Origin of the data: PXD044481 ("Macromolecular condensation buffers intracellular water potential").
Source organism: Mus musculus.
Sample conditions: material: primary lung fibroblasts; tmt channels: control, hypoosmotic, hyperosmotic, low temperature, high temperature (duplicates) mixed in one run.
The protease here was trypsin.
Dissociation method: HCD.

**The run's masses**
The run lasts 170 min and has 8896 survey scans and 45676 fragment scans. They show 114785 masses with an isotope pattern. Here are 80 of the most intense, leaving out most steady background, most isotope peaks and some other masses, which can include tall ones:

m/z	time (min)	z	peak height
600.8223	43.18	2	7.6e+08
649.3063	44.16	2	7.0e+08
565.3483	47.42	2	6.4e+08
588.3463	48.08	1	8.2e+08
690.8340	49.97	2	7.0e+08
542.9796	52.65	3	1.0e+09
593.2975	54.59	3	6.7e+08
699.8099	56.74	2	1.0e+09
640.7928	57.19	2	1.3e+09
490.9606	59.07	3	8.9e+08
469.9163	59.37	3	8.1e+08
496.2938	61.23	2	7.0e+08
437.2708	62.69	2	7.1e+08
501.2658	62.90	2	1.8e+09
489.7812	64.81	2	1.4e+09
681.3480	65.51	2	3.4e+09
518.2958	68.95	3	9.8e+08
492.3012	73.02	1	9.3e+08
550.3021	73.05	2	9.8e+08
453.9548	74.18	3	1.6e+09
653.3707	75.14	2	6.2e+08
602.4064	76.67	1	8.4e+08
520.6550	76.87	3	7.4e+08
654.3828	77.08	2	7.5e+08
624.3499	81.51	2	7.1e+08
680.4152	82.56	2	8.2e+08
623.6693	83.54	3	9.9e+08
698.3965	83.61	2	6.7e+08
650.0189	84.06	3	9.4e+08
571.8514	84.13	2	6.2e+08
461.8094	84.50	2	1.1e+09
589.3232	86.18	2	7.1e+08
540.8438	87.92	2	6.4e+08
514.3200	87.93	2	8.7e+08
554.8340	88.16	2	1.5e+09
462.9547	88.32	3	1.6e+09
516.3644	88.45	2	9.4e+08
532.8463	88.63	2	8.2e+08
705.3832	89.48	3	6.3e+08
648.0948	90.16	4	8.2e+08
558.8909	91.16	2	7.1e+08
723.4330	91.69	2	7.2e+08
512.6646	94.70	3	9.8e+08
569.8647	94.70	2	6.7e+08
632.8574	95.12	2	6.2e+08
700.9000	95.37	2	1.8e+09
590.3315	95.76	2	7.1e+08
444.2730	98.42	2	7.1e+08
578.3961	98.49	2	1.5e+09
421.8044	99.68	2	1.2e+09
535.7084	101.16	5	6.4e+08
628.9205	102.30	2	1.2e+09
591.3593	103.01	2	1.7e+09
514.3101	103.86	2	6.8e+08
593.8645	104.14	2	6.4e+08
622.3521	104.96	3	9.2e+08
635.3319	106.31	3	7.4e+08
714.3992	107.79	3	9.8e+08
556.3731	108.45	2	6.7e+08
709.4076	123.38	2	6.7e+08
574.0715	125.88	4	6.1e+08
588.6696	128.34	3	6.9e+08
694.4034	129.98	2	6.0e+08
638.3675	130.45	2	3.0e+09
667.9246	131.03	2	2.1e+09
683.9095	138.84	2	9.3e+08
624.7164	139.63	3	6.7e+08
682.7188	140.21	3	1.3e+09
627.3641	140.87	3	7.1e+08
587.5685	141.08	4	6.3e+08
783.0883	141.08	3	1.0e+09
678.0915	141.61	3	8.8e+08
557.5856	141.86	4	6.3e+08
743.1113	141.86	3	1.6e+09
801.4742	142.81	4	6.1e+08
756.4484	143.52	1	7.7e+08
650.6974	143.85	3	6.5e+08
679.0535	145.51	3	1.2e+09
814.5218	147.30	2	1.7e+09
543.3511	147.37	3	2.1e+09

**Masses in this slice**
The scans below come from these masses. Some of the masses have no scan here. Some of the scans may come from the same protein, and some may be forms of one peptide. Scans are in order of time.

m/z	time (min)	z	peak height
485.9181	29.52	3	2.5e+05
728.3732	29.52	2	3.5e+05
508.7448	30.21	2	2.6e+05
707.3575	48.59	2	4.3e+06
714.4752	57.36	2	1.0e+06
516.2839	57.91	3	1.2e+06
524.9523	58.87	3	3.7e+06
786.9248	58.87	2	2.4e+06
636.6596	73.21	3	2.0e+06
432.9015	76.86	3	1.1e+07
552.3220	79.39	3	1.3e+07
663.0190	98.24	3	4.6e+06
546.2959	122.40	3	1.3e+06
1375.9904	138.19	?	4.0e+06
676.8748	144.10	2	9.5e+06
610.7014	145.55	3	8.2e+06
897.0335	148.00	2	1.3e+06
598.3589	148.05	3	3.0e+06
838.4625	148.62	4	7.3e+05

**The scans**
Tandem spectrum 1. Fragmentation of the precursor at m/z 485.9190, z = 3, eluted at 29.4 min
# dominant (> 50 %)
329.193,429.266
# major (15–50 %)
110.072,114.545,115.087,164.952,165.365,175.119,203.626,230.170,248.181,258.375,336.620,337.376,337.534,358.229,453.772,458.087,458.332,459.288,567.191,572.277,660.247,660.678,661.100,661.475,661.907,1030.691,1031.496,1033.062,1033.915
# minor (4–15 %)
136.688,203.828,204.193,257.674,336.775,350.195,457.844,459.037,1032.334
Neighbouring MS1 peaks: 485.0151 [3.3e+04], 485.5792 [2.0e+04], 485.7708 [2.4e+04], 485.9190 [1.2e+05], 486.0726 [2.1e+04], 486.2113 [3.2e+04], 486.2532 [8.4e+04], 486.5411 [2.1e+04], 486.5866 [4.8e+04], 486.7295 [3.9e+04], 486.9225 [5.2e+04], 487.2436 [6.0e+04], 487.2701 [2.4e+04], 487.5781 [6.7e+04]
Top candidate: [TMT6plex]-QAPQTEGADGPR [high, 90%]
Fragment annotation: y_1 (175.119) | tag ion (230.170) | y_3 (329.193) | b_1 (358.229) | b_2 (429.266) | y_6 (572.277)

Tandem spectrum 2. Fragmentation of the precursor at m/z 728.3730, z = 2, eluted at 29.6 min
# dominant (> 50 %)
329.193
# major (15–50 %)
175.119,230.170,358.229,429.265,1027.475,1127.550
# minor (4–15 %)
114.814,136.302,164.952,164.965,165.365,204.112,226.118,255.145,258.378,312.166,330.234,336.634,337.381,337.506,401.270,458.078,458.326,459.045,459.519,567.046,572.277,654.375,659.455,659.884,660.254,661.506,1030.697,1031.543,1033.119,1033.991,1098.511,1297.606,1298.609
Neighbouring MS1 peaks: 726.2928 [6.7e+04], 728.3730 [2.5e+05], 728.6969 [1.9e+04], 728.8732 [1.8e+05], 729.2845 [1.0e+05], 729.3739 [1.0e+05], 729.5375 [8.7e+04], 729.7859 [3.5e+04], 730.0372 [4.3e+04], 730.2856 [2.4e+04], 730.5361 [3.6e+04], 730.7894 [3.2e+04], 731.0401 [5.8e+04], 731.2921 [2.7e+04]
The same neutral mass as scan 1, at another charge and at about the same time. The peaks in common include scan 1's b_1, b_2, y_1, y_3 and y_6.
Top candidate: [TMT6plex]-QAPQTEGADGPR [very high, 99%]
Fragment annotation: y_1 (175.119) | internal-PQ (226.118) | tag ion (230.170) | y_2-NH3 (255.145) | y_3-NH3 (312.166) | y_3 (329.193) | a_1 (330.234) | b_1 (358.229) | a_2 (401.270) | b_2 (429.265) | y_6 (572.277) | b_4 (654.375) | y_10 (1027.475) | y_11 (1098.511) | b_9 (1127.550)

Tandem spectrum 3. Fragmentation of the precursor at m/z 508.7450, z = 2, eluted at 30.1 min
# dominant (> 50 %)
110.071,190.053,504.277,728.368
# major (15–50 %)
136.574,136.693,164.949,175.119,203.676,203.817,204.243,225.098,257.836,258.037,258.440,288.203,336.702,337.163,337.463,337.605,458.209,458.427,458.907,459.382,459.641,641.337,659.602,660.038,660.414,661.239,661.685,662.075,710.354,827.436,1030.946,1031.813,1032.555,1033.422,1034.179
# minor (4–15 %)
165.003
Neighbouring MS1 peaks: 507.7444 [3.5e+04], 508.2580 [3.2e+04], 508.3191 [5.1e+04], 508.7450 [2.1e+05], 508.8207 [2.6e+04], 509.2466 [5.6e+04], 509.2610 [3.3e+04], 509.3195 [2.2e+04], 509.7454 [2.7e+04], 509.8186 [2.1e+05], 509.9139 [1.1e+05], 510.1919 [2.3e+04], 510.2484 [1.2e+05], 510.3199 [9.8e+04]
Top candidate: [Acetyl]-M[Oxidation]VSHSELR [very high, 99%]
Fragment annotation: imm H (110.071) | y_1 (175.119) | b_1 (190.053) | internal-SH (225.098) | y_2 (288.203) | y_4 (504.277) | y_5 (641.337) | y_6-H2O (710.354) | y_6 (728.368) | y_7 (827.436)

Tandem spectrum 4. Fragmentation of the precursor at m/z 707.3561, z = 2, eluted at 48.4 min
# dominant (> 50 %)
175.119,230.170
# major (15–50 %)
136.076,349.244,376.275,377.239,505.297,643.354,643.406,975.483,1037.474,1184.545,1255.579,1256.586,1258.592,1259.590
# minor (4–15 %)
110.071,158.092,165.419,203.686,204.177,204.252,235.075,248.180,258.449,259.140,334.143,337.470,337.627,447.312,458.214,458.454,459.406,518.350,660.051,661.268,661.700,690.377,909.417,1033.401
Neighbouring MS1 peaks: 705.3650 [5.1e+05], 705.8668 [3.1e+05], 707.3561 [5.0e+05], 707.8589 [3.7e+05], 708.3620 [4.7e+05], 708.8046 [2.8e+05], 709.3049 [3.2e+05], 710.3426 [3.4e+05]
Top candidate: [TMT6plex]-FQGQNGNYTR [very high, 99%]
Fragment annotation: imm Y (136.076) | y_1-NH3 (158.092) | y_1 (175.119) | tag ion (230.170) | y_2-NH3 (259.140) | a_1 (349.244) | b_1 (377.239) | b_2 (505.297) | b_4 (690.377) | y_8 (909.417) | b_7 (975.483) | y_9 (1037.474)

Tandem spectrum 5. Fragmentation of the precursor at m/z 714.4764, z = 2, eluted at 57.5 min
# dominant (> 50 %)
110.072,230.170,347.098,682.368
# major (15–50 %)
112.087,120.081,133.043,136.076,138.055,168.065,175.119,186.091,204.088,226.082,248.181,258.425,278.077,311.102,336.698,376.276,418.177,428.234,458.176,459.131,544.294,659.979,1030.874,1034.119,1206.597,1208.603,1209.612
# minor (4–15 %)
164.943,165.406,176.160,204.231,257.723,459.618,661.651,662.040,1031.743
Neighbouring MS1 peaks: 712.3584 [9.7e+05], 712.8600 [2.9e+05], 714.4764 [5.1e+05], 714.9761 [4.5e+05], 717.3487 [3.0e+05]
Top candidate: none found

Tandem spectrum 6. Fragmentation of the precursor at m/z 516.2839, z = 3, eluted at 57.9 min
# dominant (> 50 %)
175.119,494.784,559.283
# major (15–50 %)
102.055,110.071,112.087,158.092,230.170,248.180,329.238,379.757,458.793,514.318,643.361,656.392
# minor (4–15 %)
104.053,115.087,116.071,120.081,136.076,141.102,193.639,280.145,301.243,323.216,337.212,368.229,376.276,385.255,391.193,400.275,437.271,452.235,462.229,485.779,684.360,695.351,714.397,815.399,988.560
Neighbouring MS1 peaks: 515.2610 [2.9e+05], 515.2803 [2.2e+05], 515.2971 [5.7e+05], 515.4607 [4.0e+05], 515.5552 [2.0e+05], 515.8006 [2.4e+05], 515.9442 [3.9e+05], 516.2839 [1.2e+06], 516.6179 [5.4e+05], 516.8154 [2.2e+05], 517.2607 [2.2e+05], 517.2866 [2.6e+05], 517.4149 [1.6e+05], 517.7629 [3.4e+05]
Top candidate: [TMT6plex]-RLSSLSDPASER [very high, 99%]
Fragment annotation: imm E (102.055) | imm R-NH3 (112.087) | y_1-NH3 (158.092) | y_1 (175.119) | b_1++ (193.639) | tag ion (230.170) | y_5++ (280.145) | b_4++ (337.212) | y_3 (391.193) | b_6++ (437.271) | y_4 (462.229) | b_7-H2O++ (485.779) | b_7++ (494.784) | y_5 (559.283) | b_4-NH3 (656.392) | b_7 (988.560)

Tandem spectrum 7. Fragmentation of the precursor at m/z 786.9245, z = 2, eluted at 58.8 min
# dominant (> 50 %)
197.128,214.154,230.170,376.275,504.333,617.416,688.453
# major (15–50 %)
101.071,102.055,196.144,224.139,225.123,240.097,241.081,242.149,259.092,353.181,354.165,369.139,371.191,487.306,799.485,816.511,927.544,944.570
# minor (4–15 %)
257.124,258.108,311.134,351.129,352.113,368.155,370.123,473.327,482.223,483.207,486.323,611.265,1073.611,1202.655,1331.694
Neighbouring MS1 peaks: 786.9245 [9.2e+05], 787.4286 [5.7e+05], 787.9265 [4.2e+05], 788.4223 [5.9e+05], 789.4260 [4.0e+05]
Top candidate: QLEEEQQALQK[TMT6plex] [very high, 99%]
Fragment annotation: a_1 (101.071) | imm E (102.055) | a_2 (214.154) | b_2-H2O (224.139) | b_2-NH3 (225.123) | tag ion (230.170) | internal-EQ-H2O (240.097) | internal-EE-H2O (241.081) | b_2 (242.149) | internal-QQ (257.124) | internal-EQ (258.108) | internal-EE (259.092) | b_3-H2O (353.181) | b_3-NH3 (354.165) | b_3 (371.191) | y_1 (376.275) | b_4-H2O (482.223) | b_4-NH3 (483.207) | y_2-H2O (486.323) | y_2-NH3 (487.306) | y_2 (504.333) | b_5-H2O (611.265) | y_3 (617.416) | y_4 (688.453) | y_5-NH3 (799.485) | y_5 (816.511) | y_6-NH3 (927.544) | y_6 (944.570) | y_7 (1073.611) | y_8 (1202.655) | y_9 (1331.694)

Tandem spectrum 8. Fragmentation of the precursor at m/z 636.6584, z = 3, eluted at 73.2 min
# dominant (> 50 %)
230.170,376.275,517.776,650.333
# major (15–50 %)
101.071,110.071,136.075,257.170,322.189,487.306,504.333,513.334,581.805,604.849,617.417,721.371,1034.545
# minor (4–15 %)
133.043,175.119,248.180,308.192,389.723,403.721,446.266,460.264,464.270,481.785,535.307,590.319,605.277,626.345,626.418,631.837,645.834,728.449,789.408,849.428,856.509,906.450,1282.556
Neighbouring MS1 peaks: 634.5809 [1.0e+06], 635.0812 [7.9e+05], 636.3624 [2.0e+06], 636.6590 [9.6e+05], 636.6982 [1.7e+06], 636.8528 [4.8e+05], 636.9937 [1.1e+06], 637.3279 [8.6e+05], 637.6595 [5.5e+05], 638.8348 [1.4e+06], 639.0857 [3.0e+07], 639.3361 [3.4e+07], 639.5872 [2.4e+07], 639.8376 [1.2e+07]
Top candidate: [TMT6plex]-SFADAQGC[Carbamidomethyl]TDLHK[TMT6plex] [very high, 99%]
Fragment annotation: imm Q (101.071) | imm H (110.071) | imm C(cam) (133.043) | tag ion (230.170) | y_2++ (257.170) | y_1 (376.275) | b_2 (464.270) | y_2 (513.334) | b_3 (535.307) | y_3 (626.418) | b_4 (650.333) | b_5 (721.371) | b_6 (849.428) | b_7 (906.450) | b_10 (1282.556)

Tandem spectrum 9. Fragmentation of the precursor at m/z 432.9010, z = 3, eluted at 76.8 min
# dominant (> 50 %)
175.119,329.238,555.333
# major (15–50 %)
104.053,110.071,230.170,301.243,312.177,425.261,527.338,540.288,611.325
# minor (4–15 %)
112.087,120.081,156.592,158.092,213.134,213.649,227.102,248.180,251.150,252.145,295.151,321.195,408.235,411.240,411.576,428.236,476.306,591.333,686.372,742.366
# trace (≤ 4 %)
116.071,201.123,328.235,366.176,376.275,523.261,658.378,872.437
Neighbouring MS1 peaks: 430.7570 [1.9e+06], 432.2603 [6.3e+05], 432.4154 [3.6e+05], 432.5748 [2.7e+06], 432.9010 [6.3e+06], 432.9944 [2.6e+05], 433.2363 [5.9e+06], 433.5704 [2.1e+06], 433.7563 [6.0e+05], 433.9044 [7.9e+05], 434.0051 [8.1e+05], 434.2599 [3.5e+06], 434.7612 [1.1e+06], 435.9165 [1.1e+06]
Top candidate: [TMT6plex]-VPEMADLHR [very high, 99%]
Fragment annotation: imm M (104.053) | imm H (110.071) | imm R-NH3 (112.087) | y_2++ (156.592) | y_1-NH3 (158.092) | y_1 (175.119) | y_3++ (213.134) | internal-PE (227.102) | tag ion (230.170) | internal-LH (251.150) | y_2-NH3 (295.151) | a_1 (301.243) | y_2 (312.177) | b_1 (329.238) | internal-DLH (366.176) | y_3-NH3 (408.235) | y_3 (425.261) | y_4-NH3 (523.261) | a_3 (527.338) | y_4 (540.288) | b_3 (555.333) | y_5 (611.325) | a_4 (658.378) | b_4 (686.372) | y_6 (742.366) | b_6 (872.437)

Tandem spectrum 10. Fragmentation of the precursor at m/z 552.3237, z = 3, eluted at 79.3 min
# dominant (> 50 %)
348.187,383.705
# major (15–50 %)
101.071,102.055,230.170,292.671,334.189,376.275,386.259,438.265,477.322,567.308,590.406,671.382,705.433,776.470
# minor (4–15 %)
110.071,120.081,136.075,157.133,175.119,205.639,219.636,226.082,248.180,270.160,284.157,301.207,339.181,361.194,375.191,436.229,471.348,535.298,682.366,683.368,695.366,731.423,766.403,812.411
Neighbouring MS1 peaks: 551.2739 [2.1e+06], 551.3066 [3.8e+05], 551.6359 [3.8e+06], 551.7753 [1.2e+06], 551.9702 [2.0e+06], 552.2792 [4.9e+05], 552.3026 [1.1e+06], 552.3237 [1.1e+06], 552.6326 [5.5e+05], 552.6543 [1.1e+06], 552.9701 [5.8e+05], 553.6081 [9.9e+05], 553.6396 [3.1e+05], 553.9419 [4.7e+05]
Top candidate: [TMT6plex]-AHEQALADLTK[TMT6plex] [very high, 99%]
Fragment annotation: imm Q (101.071) | imm E (102.055) | imm H (110.071) | b_2++ (219.636) | tag ion (230.170) | b_3++ (284.157) | b_1 (301.207) | b_4-H2O++ (339.181) | b_4++ (348.187) | b_5-NH3++ (375.191) | y_1 (376.275) | b_5++ (383.705) | b_2 (438.265) | y_2 (477.322) | b_3 (567.308) | y_3 (590.406) | b_4 (695.366) | y_4 (705.433) | b_5 (766.403) | y_5 (776.470)

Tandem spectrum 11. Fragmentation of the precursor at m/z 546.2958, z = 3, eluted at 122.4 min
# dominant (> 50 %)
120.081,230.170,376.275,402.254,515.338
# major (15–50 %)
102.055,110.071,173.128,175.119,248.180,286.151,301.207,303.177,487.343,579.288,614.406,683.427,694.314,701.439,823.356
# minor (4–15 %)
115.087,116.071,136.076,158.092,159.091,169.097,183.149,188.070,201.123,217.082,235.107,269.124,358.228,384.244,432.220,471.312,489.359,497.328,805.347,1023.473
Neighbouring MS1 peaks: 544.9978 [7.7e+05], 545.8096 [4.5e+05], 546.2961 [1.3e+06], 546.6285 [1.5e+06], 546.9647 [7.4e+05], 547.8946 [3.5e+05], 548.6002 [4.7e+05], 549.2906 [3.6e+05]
Top candidate: [TMT6plex]-ATIVSLEDFEQR [very high, 99%]
Fragment annotation: imm E (102.055) | imm F (120.081) | y_1-NH3 (158.092) | internal-SL-CO (173.128) | y_1 (175.119) | internal-SL (201.123) | tag ion (230.170) | y_2-NH3 (286.151) | b_1 (301.207) | y_2 (303.177) | b_2-H2O (384.244) | b_2 (402.254) | y_3 (432.220) | a_3 (487.343) | b_3-H2O (497.328) | b_3 (515.338) | y_4 (579.288) | b_4 (614.406) | b_5-H2O (683.427) | y_5 (694.314) | b_5 (701.439) | y_6-H2O (805.347) | y_6 (823.356) | y_8 (1023.473)

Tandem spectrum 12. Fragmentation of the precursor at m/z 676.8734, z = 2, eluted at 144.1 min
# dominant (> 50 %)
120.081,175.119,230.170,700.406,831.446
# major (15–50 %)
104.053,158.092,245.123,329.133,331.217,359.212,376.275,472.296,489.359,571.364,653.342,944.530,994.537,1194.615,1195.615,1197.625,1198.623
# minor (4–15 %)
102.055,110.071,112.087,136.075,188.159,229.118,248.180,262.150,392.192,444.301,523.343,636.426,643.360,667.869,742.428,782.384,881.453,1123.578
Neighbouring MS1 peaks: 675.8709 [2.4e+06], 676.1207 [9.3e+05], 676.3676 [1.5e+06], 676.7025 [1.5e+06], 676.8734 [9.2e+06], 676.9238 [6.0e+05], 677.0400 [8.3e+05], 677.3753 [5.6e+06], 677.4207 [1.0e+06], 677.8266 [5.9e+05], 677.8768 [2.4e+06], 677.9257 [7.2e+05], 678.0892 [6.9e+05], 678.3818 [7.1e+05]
Top candidate: [TMT6plex]-EIVEMLFSR [very high, 99%]
Fragment annotation: imm E (102.055) | imm M (104.053) | imm R-NH3 (112.087) | imm F (120.081) | y_1-NH3 (158.092) | y_1 (175.119) | internal-VE (229.118) | tag ion (230.170) | y_2-NH3 (245.123) | y_2 (262.150) | a_1 (331.217) | b_1 (359.212) | y_3-NH3 (392.192) | a_2 (444.301) | b_2 (472.296) | b_3 (571.364) | y_5 (653.342) | parent-H2O++ (667.869) | b_4 (700.406) | y_6 (782.384) | b_5 (831.446) | y_7 (881.453) | b_6 (944.530) | y_8 (994.537)

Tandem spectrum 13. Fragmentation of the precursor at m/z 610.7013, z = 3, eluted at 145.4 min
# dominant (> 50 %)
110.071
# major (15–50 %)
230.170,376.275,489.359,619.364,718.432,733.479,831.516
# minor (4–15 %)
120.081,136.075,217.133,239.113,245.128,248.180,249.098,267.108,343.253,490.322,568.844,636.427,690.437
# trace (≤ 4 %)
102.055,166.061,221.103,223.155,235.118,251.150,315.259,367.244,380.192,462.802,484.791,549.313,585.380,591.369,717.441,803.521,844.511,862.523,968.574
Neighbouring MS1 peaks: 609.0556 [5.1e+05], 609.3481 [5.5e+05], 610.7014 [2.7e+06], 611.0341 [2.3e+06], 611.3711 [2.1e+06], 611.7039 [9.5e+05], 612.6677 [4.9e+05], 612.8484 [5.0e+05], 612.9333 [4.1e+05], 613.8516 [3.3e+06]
Top candidate: [TMT6plex]-LFEVLHEPFLK[TMT6plex] [very high, 99%]
Fragment annotation: imm E (102.055) | imm H (110.071) | imm F (120.081) | internal-PF-CO (217.133) | internal-LH-CO (223.155) | tag ion (230.170) | internal-HE-CO (239.113) | internal-PF (245.128) | internal-HE-H2O (249.098) | internal-LH (251.150) | internal-HE (267.108) | a_1 (315.259) | b_1 (343.253) | y_4++ (367.244) | y_1 (376.275) | internal-LHE (380.192) | b_6++ (484.791) | y_2 (489.359) | b_2 (490.322) | b_7++ (549.313) | a_3 (591.369) | b_3 (619.364) | y_3 (636.427) | a_4 (690.437) | b_4 (718.432) | y_4 (733.479) | a_5 (803.521) | b_5 (831.516) | y_5-H2O (844.511) | y_5 (862.523) | b_6 (968.574)

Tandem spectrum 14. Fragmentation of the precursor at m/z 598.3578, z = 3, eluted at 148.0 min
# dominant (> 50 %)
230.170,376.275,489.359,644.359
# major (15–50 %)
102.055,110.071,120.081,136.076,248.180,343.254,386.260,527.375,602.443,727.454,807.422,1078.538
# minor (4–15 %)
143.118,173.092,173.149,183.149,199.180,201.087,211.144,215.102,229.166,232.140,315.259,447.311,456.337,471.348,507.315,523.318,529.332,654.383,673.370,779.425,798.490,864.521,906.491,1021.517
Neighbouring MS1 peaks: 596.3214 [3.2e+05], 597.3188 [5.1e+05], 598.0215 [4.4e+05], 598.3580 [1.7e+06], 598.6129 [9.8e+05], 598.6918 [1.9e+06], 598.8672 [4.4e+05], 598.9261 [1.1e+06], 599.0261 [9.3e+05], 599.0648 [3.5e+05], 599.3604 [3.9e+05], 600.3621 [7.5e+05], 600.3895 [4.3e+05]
Top candidate: [TMT6plex]-LWDYVDGILIK[TMT6plex] [very high, 99%]
Fragment annotation: imm Y (136.076) | internal-VD (215.102) | tag ion (230.170) | a_1 (315.259) | b_1 (343.254) | y_1 (376.275) | y_2-H2O (471.348) | y_2 (489.359) | b_2 (529.332) | y_3 (602.443) | b_3 (644.359) | a_4 (779.425) | b_4 (807.422) | b_5 (906.491) | b_6 (1021.517) | b_7 (1078.538)

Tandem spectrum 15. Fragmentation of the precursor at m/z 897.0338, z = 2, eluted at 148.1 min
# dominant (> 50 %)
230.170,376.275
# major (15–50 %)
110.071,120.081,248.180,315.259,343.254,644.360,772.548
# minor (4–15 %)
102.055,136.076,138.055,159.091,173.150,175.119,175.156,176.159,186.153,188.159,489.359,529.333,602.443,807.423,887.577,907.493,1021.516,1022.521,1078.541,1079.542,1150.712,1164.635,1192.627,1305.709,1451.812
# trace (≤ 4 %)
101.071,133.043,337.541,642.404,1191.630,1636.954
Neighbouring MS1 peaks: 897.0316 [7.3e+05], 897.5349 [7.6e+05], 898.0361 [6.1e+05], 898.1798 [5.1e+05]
The same neutral mass as scan 14, at another charge and at about the same time. Shared peaks include that scan's b_2, b_3, b_4, b_6, b_7, y_1, y_2 and y_3.
Top candidate: [TMT6plex]-LWDYVDGILIK[TMT6plex] [very high, 99%]
Fragment annotation: imm Y (136.076) | imm W (159.091) | tag ion (230.170) | a_1 (315.259) | b_1 (343.254) | y_1 (376.275) | y_2 (489.359) | b_2 (529.333) | y_3 (602.443) | b_3 (644.360) | y_5 (772.548) | b_4 (807.423) | y_6 (887.577) | b_6 (1021.516) | b_7 (1078.541) | b_7 isotope (1079.542) | b_8 (1191.630)

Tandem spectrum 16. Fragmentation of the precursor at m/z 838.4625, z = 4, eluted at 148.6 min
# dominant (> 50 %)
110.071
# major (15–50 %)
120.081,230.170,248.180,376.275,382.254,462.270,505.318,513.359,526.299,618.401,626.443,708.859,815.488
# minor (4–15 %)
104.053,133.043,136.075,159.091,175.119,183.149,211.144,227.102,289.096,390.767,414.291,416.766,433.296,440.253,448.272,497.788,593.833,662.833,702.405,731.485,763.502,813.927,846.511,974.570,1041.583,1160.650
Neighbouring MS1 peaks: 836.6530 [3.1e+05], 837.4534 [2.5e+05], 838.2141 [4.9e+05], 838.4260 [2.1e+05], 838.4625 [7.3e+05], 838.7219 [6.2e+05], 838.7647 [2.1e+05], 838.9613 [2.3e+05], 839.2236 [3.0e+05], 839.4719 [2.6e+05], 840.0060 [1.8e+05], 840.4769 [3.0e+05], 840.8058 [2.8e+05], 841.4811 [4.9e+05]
Top candidate: [TMT6plex]-LAVIHC[Carbamidomethyl]AGYSDPILVHTLWQDIIEK[TMT6plex] with an M+1 precursor [very high, 99%]
Fragment annotation: imm H (110.071) | imm C(cam) (133.043) | imm Y (136.075) | imm W (159.091) | internal-PI-CO (183.149) | internal-PI (211.144) | tag ion (230.170) | internal-C[Carbamidomethyl]AG (289.096) | y_1 (376.275) | b_5++ (382.254) | b_2 (414.291) | b_6++ (462.270) | b_7++ (497.788) | y_2 (505.318) | b_3 (513.359) | b_8++ (526.299) | y_3 (618.401) | b_4 (626.443) | b_11++ (708.859) | y_4 (731.485) | b_5 (763.502) | b_13++ (813.927) | y_5 (846.511) | y_6 (974.570) | y_7 (1160.650)

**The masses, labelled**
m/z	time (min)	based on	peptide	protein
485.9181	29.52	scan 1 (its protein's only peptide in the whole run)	[TMT6plex]-QAPQTEGADGPR	Szt2 (rests on one peptide)
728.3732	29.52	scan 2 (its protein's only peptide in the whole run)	[TMT6plex]-QAPQTEGADGPR	Szt2 (rests on one peptide)
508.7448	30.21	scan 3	[Acetyl]-M[Oxidation]VSHSELR	Psph
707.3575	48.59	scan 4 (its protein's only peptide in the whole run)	[TMT6plex]-FQGQNGNYTR	Mrpl17 (rests on one peptide)
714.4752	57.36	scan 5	no label	-
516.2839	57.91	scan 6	[TMT6plex]-RLSSLSDPASER	Sorbs1 (or a close relative)
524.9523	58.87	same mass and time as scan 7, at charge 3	QLEEEQQALQK[TMT6plex]	Tpm2
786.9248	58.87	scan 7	QLEEEQQALQK[TMT6plex]	Tpm2
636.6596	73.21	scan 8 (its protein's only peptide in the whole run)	[TMT6plex]-SFADAQGC[Carbamidomethyl]TDLHK[TMT6plex]	Klhl5 (rests on one peptide)
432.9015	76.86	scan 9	[TMT6plex]-VPEMADLHR	Skic2
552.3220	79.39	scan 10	[TMT6plex]-AHEQALADLTK[TMT6plex]	Skic2
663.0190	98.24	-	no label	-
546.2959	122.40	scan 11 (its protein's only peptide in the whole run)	[TMT6plex]-ATIVSLEDFEQR	Ndel1 (rests on one peptide)
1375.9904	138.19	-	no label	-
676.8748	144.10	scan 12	[TMT6plex]-EIVEMLFSR	Skic2
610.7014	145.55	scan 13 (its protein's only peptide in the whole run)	[TMT6plex]-LFEVLHEPFLK[TMT6plex]	Ercc1 (rests on one peptide)
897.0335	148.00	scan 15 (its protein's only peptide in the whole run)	[TMT6plex]-LWDYVDGILIK[TMT6plex]	Wdr75 (rests on one peptide)
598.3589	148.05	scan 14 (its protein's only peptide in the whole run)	[TMT6plex]-LWDYVDGILIK[TMT6plex]	Wdr75 (rests on one peptide)
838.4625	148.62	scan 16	[TMT6plex]-LAVIHC[Carbamidomethyl]AGYSDPILVHTLWQDIIEK[TMT6plex] with an M+1 precursor	Nup155

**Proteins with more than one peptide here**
- Scans 9, 10 and 12: 3 peptides of Superkiller complex protein 2 (Skic2, Q6NZR5). These scans cover residues 642-650, 720-728 and 778-788 of its 1244 residues.